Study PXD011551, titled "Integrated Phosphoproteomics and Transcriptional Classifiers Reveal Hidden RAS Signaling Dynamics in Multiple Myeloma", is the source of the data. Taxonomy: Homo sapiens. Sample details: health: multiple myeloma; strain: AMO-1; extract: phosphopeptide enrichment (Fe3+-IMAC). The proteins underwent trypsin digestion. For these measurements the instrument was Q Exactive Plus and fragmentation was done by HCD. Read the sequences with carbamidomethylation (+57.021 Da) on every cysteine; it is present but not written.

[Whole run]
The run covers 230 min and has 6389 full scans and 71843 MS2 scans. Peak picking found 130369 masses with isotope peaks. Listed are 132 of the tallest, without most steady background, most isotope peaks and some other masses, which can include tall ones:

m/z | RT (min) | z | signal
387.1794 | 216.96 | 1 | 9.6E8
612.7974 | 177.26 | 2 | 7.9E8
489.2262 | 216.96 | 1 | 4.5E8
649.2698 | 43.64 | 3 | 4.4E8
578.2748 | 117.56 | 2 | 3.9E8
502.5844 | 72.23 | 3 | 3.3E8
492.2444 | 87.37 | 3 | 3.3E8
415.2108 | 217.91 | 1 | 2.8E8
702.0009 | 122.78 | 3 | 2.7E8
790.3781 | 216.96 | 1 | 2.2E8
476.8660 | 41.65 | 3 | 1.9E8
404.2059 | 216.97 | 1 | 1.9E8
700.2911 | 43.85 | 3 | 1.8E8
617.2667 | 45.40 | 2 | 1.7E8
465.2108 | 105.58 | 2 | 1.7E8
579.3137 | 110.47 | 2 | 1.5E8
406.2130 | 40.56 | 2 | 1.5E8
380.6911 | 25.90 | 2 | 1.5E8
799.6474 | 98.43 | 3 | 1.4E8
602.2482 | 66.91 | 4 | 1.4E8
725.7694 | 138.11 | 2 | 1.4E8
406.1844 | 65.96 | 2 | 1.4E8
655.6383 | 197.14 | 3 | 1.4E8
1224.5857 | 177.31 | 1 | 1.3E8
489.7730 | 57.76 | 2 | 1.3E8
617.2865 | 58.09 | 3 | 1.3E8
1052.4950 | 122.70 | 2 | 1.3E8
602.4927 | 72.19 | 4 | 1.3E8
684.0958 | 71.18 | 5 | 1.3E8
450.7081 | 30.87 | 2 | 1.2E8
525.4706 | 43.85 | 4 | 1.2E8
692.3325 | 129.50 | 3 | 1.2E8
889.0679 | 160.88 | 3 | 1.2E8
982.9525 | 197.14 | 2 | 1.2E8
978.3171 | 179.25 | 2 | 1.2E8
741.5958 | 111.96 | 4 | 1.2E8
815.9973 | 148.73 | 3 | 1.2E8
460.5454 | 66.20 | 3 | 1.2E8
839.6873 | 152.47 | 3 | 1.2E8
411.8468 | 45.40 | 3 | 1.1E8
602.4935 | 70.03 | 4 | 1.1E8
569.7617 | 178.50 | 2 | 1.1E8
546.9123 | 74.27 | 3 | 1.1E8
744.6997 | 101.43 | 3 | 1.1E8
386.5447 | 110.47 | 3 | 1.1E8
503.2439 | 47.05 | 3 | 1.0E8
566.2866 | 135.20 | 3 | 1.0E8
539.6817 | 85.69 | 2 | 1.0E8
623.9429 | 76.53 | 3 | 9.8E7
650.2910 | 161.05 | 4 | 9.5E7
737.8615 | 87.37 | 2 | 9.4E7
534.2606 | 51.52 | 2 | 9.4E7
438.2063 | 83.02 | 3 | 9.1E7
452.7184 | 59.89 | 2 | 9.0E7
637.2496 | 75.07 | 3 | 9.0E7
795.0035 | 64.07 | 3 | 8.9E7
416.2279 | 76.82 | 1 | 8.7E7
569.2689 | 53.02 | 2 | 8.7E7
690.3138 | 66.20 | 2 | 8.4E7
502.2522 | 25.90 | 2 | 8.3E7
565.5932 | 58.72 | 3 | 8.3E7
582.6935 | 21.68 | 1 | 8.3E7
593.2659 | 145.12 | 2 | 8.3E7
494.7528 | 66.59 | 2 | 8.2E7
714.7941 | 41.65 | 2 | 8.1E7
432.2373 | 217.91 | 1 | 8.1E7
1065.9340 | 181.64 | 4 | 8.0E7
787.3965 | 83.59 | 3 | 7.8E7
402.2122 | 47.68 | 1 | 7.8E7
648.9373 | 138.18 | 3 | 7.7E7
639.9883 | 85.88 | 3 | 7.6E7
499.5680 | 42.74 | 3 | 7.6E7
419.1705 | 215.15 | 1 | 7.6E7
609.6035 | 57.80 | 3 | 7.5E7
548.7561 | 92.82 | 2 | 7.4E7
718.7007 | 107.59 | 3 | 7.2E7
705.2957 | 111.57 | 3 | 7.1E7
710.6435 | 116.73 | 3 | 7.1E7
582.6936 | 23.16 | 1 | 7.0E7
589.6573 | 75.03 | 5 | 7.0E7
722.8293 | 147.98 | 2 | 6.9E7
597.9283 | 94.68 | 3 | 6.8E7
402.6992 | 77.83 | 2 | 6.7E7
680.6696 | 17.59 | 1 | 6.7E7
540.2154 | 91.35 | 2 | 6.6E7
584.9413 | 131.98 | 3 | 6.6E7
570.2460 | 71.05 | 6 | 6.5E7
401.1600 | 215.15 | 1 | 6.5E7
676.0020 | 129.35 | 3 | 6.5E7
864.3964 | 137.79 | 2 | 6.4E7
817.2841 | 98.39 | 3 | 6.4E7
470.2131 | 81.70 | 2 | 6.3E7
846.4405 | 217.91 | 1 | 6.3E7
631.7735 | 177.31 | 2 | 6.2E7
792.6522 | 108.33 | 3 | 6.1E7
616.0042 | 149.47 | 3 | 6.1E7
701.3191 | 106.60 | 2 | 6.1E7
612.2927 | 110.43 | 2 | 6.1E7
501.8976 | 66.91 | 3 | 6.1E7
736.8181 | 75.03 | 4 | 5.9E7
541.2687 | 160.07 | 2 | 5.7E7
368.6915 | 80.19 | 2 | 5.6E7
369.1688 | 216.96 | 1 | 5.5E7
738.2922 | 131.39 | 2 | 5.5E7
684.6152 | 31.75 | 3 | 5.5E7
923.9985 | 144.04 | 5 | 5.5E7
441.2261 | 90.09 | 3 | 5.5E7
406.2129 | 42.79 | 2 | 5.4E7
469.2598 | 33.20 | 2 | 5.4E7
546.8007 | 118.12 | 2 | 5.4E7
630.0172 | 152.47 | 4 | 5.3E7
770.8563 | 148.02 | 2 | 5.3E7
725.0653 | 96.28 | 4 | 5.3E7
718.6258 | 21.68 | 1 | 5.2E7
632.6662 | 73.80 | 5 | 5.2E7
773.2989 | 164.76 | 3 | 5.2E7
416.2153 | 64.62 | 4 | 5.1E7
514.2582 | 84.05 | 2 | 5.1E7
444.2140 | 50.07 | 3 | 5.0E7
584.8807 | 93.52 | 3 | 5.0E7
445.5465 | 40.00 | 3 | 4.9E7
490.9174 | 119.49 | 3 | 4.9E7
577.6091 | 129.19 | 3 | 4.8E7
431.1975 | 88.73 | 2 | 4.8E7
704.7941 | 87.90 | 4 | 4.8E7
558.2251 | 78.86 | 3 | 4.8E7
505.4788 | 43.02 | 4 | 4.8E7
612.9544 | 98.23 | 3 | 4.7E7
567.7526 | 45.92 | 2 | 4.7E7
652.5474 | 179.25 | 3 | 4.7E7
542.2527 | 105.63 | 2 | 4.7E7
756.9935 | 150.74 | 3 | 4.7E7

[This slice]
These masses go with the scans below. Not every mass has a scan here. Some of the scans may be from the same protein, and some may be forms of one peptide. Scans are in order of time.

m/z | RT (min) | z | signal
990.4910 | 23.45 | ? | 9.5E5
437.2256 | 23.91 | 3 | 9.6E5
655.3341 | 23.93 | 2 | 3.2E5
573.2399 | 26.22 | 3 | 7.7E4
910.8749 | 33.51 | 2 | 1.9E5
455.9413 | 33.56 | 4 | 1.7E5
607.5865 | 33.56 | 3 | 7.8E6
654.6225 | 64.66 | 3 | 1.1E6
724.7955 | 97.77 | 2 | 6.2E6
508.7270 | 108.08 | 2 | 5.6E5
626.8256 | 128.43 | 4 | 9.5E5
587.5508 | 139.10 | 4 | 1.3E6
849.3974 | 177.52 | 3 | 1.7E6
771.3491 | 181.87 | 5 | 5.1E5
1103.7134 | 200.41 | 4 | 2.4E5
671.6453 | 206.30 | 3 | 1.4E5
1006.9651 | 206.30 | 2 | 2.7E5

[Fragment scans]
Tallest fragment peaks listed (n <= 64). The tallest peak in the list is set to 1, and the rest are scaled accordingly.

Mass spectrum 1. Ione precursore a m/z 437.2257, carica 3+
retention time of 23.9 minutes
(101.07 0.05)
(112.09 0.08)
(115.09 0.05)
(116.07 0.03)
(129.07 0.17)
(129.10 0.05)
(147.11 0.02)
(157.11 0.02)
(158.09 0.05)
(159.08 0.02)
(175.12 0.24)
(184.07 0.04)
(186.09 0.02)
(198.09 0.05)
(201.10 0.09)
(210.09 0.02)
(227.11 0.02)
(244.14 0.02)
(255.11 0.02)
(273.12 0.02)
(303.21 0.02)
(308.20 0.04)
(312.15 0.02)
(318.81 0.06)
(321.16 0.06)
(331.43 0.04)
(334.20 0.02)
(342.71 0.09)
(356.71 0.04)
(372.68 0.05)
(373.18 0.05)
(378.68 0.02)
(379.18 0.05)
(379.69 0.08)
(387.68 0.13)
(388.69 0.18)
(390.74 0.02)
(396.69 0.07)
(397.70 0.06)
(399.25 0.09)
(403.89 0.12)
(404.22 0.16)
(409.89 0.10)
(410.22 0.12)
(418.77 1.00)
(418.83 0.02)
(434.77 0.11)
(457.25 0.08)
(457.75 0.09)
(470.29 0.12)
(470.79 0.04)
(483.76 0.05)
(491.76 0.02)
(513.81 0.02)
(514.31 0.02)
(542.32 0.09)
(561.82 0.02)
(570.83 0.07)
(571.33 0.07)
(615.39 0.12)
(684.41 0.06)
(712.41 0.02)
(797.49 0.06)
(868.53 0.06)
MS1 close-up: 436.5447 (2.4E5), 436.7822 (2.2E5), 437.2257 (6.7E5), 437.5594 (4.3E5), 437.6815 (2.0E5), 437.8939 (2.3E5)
Proposed peptides:
- AGGSAALS[Phospho]PSKKR - 99%
Protein: Histone H1.10 (H1-10, Q92522)
Peak assignments:
175.12 y1 +R
303.21 y2 +K
615.39 y5 +PSK
308.20 y5++
483.76 y8++ +ALS[Phospho]
129.07 b2 +AG
186.09 b3 +G
273.12 b4 +S
157.11 y1-H2O
684.41 y6-H3PO4
342.71 y6-H3PO4++
797.49 y7-H3PO4
399.25 y7-H3PO4++
868.53 y8-H3PO4
434.77 y8-H3PO4++
470.29 y9-H3PO4++
513.81 y10-H3PO4++
542.32 y11-H3PO4++
570.83 y12-H3PO4++
255.11 b4-H2O
101.07 a2
158.09 a3
112.09 immonium R-NH3
514.31 y10-H3PO4++ isotope
571.33 y12-H3PO4++ isotope

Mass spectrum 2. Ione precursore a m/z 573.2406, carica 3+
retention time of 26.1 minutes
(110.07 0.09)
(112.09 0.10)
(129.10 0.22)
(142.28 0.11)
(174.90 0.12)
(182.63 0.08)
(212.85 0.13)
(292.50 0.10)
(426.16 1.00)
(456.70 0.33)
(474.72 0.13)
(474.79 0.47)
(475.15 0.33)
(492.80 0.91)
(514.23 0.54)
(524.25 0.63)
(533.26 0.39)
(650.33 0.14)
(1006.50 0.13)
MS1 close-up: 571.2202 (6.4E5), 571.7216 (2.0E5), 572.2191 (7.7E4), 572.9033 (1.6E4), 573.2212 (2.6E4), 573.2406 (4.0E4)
Proposed peptides: none found

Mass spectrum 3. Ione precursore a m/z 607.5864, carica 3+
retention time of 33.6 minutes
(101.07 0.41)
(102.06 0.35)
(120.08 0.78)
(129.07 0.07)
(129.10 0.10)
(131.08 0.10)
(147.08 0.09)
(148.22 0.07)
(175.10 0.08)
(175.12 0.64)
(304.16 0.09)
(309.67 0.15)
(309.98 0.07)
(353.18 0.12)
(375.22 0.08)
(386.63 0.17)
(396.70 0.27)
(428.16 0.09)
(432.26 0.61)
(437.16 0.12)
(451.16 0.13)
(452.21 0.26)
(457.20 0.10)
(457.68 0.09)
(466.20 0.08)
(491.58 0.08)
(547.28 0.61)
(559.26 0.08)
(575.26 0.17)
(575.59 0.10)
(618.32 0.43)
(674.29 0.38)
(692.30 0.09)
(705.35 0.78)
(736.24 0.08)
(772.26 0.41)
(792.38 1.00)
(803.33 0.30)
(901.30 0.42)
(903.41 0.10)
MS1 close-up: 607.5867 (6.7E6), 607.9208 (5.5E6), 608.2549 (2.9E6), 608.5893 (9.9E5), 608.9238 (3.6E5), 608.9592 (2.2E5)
Proposed peptides:
- FARS[Phospho]DDEQSSADKER - 99%
Protein: Aryl hydrocarbon receptor nuclear translocator (ARNT, P27540)
Peak assignments:
175.12 y1 +R
304.16 y2 +E
432.26 y3 +K
547.28 y4 +D
618.32 y5 +A
309.67 y5++
705.35 y6 +S
353.18 y6++
792.38 y7 +S
396.70 y7++
375.22 b3 +FAR
772.26 b6 +S[Phospho]DD
386.63 b6++
901.30 b7 +E
451.16 b7++
903.41 y8-NH3
452.21 y8-NH3++
559.26 b5-H3PO4
674.29 b6-H3PO4
803.33 b7-H3PO4
466.20 b8-H3PO4++
101.07 immonium Q
102.06 immonium E
120.08 immonium F

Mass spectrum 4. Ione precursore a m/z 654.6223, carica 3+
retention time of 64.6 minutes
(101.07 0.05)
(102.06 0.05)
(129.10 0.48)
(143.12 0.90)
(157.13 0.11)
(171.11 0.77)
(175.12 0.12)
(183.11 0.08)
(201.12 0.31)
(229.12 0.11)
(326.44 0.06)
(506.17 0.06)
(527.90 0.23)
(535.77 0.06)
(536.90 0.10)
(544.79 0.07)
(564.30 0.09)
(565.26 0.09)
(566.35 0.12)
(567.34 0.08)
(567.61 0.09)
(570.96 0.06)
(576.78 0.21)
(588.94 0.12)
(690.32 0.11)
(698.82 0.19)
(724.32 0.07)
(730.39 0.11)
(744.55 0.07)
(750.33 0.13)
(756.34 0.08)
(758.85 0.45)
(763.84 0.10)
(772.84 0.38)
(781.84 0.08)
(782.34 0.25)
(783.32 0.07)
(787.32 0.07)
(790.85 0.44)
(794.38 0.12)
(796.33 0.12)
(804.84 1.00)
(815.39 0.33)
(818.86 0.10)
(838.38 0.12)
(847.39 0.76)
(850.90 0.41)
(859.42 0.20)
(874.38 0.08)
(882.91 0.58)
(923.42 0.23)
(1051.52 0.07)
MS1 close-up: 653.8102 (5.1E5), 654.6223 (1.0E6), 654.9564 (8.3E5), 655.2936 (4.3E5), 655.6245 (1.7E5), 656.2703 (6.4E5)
Proposed peptides:
- VALS[Phospho]DDETKETENM[Oxidation]RK - 99%
Protein: DNA polymerase delta subunit 3 (POLD3, Q15054)
Peak assignments:
564.30 y4
794.38 y6 +TE
923.42 y7 +E
1051.52 y8 +K
576.78 y9++ +T
698.82 y11++ +DE
756.34 y12++ +D
171.11 b2 +VA
129.10 y1-H2O
730.39 y6-CH4SO
544.79 y9-CH4SO++
690.32 y11-NH3++
790.85 y13-H3PO4++
847.39 y14-H3PO4++
882.91 y15-H3PO4++
143.12 a2
102.06 immonium E

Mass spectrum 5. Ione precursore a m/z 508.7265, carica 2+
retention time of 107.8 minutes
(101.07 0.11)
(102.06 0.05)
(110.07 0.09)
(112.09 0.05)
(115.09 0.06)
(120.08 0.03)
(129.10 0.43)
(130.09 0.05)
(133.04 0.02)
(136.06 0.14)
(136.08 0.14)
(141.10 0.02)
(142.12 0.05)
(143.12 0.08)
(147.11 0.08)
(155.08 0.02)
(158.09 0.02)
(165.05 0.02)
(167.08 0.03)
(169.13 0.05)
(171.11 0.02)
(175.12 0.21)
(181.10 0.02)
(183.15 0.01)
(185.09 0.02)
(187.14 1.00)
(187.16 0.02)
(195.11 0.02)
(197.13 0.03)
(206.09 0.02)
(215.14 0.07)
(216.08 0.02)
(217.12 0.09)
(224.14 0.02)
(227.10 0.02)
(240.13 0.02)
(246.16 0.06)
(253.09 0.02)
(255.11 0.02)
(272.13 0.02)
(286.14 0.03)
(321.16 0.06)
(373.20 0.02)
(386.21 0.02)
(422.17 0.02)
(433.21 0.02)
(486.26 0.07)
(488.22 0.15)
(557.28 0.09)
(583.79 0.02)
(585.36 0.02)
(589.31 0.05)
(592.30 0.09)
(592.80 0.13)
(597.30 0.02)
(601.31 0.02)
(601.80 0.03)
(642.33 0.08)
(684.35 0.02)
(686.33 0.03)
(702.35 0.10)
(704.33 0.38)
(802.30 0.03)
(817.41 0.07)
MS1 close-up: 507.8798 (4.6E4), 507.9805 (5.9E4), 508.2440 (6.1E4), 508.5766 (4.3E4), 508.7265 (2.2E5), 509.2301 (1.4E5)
Proposed peptides:
- TIDRFS[Phospho]PT - 99%
Protein: Hypermethylated in cancer 1 protein (HIC1, Q14526)
Peak assignments:
217.12 y2 +PT
802.30 y6
215.14 b2 +TI
486.26 b4 +DR
102.06 y1-H2O
286.14 y3-H3PO4
433.21 y4-H3PO4
589.31 y5-H3PO4
704.33 y6-H3PO4
817.41 y7-H3PO4
197.13 b2-H2O
702.35 b6-H3PO4
187.14 a2
272.13 DR internal
112.09 immonium R-NH3
120.08 immonium F

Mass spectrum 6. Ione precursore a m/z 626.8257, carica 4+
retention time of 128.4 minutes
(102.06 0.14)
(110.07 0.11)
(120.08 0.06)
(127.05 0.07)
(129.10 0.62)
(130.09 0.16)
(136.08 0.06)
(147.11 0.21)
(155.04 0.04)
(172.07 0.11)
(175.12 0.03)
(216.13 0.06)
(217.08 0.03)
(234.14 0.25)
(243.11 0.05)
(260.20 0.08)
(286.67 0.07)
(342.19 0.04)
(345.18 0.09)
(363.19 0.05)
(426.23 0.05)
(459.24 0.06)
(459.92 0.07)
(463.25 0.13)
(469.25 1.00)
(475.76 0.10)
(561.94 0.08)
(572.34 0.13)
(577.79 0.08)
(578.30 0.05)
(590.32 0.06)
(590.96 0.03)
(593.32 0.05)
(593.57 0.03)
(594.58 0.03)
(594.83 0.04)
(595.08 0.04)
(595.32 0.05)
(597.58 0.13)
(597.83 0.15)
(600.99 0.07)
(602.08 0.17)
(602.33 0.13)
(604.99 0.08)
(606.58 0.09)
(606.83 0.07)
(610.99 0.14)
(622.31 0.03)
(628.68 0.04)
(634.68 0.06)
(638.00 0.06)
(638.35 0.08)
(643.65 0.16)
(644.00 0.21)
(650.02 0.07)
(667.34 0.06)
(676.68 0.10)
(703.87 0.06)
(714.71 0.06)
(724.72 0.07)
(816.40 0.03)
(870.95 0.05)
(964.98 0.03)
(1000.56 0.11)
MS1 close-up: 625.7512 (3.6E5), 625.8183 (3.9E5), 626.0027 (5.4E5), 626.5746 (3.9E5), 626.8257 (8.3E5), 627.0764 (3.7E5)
Proposed peptides:
- RGRLPNNSSRPST[Phospho]PTINVLESK picked at isotope +1 - 40%
- RGRLPNNSS[Phospho]RPSTPTINVLESK picked at isotope +1 - 15%
- RGRLPNNSSRPS[Phospho]TPTINVLESK picked at isotope +1 - 15%
- RGRLPNNS[Phospho]SRPSTPTINVLESK picked at isotope +1 - 15%
- something else - 15%
Protein: Histone-lysine N-methyltransferase EZH2 (EZH2, Q15910)
Peak assignments (top candidate):
147.11 y1 +K
234.14 y2 +S
363.19 y3 +E
1000.56 y9
964.98 b17++
643.65 b17+++
676.68 b18+++ +V
129.10 y1-H2O
130.09 y1-NH3
216.13 y2-H2O
345.18 y3-H2O
459.24 y4-NH3
602.08 p-H3PO4++++
622.31 p-NH3++++
426.23 PTIN internal
102.06 immonium E
602.33 p-H3PO4++++ isotope

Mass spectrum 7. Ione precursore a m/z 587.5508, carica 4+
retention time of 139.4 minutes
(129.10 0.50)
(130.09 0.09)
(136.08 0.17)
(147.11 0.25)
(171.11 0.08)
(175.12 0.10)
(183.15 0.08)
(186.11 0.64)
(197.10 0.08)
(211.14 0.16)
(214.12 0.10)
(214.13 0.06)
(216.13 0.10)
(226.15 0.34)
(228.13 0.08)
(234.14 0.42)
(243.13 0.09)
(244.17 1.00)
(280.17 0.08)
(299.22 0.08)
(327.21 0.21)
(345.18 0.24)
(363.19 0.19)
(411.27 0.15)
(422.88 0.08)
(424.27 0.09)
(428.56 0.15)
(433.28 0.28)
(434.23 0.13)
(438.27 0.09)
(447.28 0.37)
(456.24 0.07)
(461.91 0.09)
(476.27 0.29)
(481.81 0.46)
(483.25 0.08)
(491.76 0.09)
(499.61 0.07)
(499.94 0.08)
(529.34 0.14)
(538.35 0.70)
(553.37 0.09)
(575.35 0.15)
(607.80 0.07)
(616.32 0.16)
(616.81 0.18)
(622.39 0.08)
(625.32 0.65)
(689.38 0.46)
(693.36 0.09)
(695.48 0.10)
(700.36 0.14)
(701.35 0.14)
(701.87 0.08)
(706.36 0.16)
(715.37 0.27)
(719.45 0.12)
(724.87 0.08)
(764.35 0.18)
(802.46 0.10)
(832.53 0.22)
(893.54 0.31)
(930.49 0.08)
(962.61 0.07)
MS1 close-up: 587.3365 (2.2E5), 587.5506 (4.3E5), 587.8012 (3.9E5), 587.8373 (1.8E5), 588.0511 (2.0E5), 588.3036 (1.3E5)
Proposed peptides:
- GRLPNNSSRPST[Phospho]PTINVLESK - 55%
- GRLPNNSSRPS[Phospho]TPTINVLESK - 30%
- GRLPNNS[Phospho]SRPSTPTINVLESK - 5%
- GRLPNNSS[Phospho]RPSTPTINVLESK - 5%
Protein: Histone-lysine N-methyltransferase EZH2 (EZH2, Q15910)
Peak assignments (top candidate):
147.11 y1 +K
234.14 y2 +S
363.19 y3 +E
476.27 y4 +L
575.35 y5 +V
689.38 y6 +N
802.46 y7 +I
214.13 b2 +GR
327.21 b3 +L
424.27 b4 +P
491.76 b9++
129.10 y1-H2O
130.09 y1-NH3
216.13 y2-H2O
345.18 y3-H2O
197.10 b2-NH3
483.25 b9-NH3++
625.32 b12-H3PO4++
764.35 b14-H2O++
299.22 a3

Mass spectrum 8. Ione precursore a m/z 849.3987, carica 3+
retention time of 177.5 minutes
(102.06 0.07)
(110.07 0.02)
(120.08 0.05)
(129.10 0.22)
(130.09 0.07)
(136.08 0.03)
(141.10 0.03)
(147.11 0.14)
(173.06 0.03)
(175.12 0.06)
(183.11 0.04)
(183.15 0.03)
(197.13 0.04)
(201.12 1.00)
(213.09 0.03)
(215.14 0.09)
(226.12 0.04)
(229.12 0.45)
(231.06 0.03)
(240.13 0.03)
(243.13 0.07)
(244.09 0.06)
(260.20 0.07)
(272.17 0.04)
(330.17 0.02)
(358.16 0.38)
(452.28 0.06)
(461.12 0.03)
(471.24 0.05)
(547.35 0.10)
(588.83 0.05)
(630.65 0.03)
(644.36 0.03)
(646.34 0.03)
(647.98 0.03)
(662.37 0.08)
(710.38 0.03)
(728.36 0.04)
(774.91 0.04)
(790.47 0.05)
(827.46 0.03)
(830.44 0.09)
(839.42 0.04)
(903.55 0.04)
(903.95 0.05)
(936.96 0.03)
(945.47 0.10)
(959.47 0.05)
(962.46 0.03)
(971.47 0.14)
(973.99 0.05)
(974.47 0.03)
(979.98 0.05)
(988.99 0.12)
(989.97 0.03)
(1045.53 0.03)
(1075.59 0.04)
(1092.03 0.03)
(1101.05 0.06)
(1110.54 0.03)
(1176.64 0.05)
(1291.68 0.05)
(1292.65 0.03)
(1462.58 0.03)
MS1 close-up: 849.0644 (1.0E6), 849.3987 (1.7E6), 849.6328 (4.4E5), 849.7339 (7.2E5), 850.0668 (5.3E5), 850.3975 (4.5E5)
Proposed peptides:
- DIEIS[Phospho]TEEEKDTGDLKDSSLLK picked at isotope +1 - 90%
Protein: La-related protein 7 (LARP7, Q4G0J3)
Peak assignments:
147.11 y1 +K
260.20 y2 +L
547.35 y5 +SSL
662.37 y6 +D
790.47 y7 +K
903.55 y8 +L
452.28 y8++
1075.59 y10 +GD
1176.64 y11 +T
588.83 y11++
1291.68 y12 +D
646.34 y12++
710.38 y13++ +K
774.91 y14++ +E
839.42 y15++ +E
903.95 y16++ +E
229.12 b2 +DI
358.16 b3 +E
471.24 b4 +I
129.10 y1-H2O
130.09 y1-NH3
644.36 y6-H2O
830.44 y15-H2O++
945.47 y17-H2O++
988.99 y18-H3PO4++
1045.53 y19-H3PO4++
201.12 a2
330.17 a3
173.06 GD internal
215.14 IE-CO internal
243.13 IE internal
102.06 immonium E

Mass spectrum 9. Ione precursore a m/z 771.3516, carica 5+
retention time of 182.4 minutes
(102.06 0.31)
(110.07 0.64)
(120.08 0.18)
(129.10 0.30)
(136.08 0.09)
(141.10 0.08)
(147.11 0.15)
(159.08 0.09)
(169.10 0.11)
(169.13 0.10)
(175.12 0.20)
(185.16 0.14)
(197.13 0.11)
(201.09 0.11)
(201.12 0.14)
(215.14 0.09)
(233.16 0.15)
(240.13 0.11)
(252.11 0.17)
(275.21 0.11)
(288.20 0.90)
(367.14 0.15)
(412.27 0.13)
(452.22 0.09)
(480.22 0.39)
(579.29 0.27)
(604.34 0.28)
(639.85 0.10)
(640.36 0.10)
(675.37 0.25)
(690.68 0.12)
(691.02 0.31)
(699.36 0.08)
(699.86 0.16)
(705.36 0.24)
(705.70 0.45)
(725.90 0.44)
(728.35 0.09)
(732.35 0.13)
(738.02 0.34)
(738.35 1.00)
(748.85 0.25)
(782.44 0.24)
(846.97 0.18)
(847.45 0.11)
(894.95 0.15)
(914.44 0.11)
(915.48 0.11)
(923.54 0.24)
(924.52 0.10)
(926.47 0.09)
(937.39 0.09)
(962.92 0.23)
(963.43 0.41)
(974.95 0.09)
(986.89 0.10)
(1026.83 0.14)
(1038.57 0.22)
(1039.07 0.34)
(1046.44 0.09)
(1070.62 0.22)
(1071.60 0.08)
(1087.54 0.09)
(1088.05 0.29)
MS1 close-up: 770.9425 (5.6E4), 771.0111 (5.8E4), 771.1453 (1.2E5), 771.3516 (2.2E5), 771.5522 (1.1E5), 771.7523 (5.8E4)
Proposed peptides:
- HNDIVDS[Phospho]DSDAEDRGTLS[Phospho]AELTAAHFGGGGGLLHKK picked at isotope +2 - 30%
- HNDIVDS[Phospho]DS[Phospho]DAEDRGTLSAELTAAHFGGGGGLLHKK picked at isotope +2 - 20%
- HNDIVDSDS[Phospho]DAEDRGTLS[Phospho]AELTAAHFGGGGGLLHKK picked at isotope +2 - 15%
- HNDIVDS[Phospho]DSDAEDRGT[Phospho]LSAELTAAHFGGGGGLLHKK picked at isotope +2 - 15%
- something else - 20%
Protein: Nucleolar protein 14 (NOP14, P78316), if the peptide is right
Peak assignments (top candidate):
147.11 y1 +K
275.21 y2 +K
412.27 y3 +H
923.54 y10
1070.62 y11 +F
604.34 y12++ +H
639.85 y13++ +A
675.37 y14++ +A
725.90 y15++ +T
782.44 y16++ +L
846.97 y17++ +E
252.11 b2 +HN
367.14 b3 +D
480.22 b4 +I
579.29 b5 +V
129.10 y1-H2O
452.22 a4
102.06 immonium E
110.07 immonium H
120.08 immonium F
640.36 y13++ isotope

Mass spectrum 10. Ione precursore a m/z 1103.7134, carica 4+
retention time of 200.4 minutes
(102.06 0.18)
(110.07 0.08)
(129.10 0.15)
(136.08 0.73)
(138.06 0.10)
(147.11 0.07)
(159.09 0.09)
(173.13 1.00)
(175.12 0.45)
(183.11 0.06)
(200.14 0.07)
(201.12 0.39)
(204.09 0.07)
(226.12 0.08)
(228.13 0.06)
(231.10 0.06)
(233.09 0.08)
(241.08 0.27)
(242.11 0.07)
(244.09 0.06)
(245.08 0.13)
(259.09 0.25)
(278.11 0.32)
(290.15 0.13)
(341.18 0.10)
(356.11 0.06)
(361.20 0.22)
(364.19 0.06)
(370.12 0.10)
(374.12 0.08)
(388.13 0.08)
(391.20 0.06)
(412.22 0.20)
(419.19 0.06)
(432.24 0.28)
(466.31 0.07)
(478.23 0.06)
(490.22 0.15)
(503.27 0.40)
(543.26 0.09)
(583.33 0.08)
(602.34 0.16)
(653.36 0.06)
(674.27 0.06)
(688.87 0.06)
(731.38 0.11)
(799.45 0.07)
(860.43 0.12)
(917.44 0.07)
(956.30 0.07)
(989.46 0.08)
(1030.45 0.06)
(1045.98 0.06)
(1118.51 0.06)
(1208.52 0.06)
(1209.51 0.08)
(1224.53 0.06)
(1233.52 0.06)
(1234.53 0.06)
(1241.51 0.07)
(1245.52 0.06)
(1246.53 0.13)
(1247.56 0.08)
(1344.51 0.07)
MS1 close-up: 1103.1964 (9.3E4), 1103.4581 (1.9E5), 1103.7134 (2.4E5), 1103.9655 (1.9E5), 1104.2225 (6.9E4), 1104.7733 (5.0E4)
Proposed peptides:
- SIYNLNEDEELTHYGQSLADIEKHNDIVDS[Phospho]DS[Phospho]DAEDR picked at isotope +2 - 80%
- something else - 20%
Protein: Nucleolar protein 14 (NOP14, P78316), if the peptide is right
Peak assignments:
175.12 y1 +R
290.15 y2 +D
419.19 y3 +E
490.22 y4 +A
201.12 b2 +SI
364.19 b3 +Y
478.23 b4 +N
674.27 y6-H3PO4
956.30 y8-H3PO4
183.11 b2-H2O
173.13 a2
356.11 EDE-H2O internal
374.12 EDE internal
391.20 IYN internal
102.06 immonium E
110.07 immonium H
136.08 immonium Y

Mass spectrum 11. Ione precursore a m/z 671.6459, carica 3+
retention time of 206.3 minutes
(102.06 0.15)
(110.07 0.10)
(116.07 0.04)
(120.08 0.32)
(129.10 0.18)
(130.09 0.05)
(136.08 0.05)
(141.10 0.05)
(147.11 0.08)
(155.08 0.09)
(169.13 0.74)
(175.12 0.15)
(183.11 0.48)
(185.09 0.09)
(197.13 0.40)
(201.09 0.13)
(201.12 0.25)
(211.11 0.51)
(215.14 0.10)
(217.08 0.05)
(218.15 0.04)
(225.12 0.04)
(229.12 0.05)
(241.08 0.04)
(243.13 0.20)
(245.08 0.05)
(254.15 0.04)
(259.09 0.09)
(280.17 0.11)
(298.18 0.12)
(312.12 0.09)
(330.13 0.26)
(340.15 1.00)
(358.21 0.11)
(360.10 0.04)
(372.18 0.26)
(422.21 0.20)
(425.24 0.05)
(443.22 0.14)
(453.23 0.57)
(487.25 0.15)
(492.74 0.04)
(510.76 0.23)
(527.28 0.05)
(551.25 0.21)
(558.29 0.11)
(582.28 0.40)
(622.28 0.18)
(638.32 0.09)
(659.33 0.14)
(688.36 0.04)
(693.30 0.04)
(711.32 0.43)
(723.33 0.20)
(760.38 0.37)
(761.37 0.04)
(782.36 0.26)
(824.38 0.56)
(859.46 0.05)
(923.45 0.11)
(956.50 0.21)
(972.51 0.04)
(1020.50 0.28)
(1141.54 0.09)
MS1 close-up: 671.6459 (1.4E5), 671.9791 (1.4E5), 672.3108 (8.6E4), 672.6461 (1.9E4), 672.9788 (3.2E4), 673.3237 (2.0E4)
Proposed peptides:
- [Acetyl]-S[Phospho]VELEEALPVTTAEGM[Oxidation]AK - 99%
Protein: Histone H1.10 (H1-10, Q92522)
Peak assignments:
147.11 y1 +K
218.15 y2 +A
422.21 y4 +GM[Oxidation]
551.25 y5 +E
622.28 y6 +A
723.33 y7 +T
824.38 y8 +T
923.45 y9 +V
1020.50 y10 +P
510.76 y10++
129.10 y1-H2O
130.09 y1-NH3
201.12 y2-NH3
358.21 y4-CH4SO
487.25 y5-CH4SO
659.33 y7-CH4SO
760.38 y8-CH4SO
859.46 y9-CH4SO
956.50 y10-CH4SO
558.29 y11-H2O++
211.11 b2-H3PO4
340.15 b3-H3PO4
453.23 b4-H3PO4
582.28 b5-H3PO4
711.32 b6-H3PO4
782.36 b7-H3PO4
169.13 PV-CO internal
197.13 PV internal
201.09 EA internal
215.14 EL-CO internal
225.12 EL-H2O internal
229.12 VE internal
241.08 EE-H2O internal
243.13 EL internal
259.09 EE internal
280.17 PVT-H2O internal
298.18 PVT internal
312.12 EEA-H2O internal
330.13 EEA internal
372.18 ELE internal
443.22 LEEA internal
102.06 immonium E

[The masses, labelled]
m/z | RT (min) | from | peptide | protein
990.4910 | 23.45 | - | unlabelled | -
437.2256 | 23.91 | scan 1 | AGGSAALS[Phospho]PSKKR | H1-10
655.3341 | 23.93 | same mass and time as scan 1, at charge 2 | AGGSAALS[Phospho]PSKKR | H1-10
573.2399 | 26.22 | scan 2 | unlabelled | -
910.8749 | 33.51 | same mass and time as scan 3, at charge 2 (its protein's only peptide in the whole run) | FARS[Phospho]DDEQSSADKER | ARNT (rests on one peptide)
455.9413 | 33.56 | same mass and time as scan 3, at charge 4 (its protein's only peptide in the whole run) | FARS[Phospho]DDEQSSADKER | ARNT (rests on one peptide)
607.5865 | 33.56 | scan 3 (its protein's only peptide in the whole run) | FARS[Phospho]DDEQSSADKER | ARNT (rests on one peptide)
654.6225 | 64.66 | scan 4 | VALS[Phospho]DDETKETENM[Oxidation]RK | POLD3
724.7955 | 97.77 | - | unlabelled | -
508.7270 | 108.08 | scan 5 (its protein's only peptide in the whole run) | TIDRFS[Phospho]PT | HIC1 (rests on one peptide)
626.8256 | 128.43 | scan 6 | RGRLPNNSSRPST[Phospho]PTINVLESK picked at isotope +1 (site uncertain) | EZH2
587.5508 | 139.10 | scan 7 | GRLPNNSSRPST[Phospho]PTINVLESK (site uncertain) | EZH2
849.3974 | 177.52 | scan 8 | DIEIS[Phospho]TEEEKDTGDLKDSSLLK picked at isotope +1 | LARP7
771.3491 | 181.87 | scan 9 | HNDIVDS[Phospho]DSDAEDRGTLS[Phospho]AELTAAHFGGGGGLLHKK picked at isotope +2 (only a guess) | NOP14, if the peptide is right
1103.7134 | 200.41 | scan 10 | SIYNLNEDEELTHYGQSLADIEKHNDIVDS[Phospho]DS[Phospho]DAEDR picked at isotope +2 (uncertain) | NOP14, if the peptide is right
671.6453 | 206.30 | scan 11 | [Acetyl]-S[Phospho]VELEEALPVTTAEGM[Oxidation]AK | H1-10
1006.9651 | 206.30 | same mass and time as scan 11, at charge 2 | [Acetyl]-S[Phospho]VELEEALPVTTAEGM[Oxidation]AK | H1-10

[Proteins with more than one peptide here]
- Scans 1 and 11: 2 peptides of Histone H1.10 (H1-10, Q92522). These scans cover residues 2-19 and 24-36 of its 213 residues.
- Scans 6 and 7: 2 peptides of Histone-lysine N-methyltransferase EZH2 (EZH2, Q15910). These scans cover residues 355-376 of its 746 residues.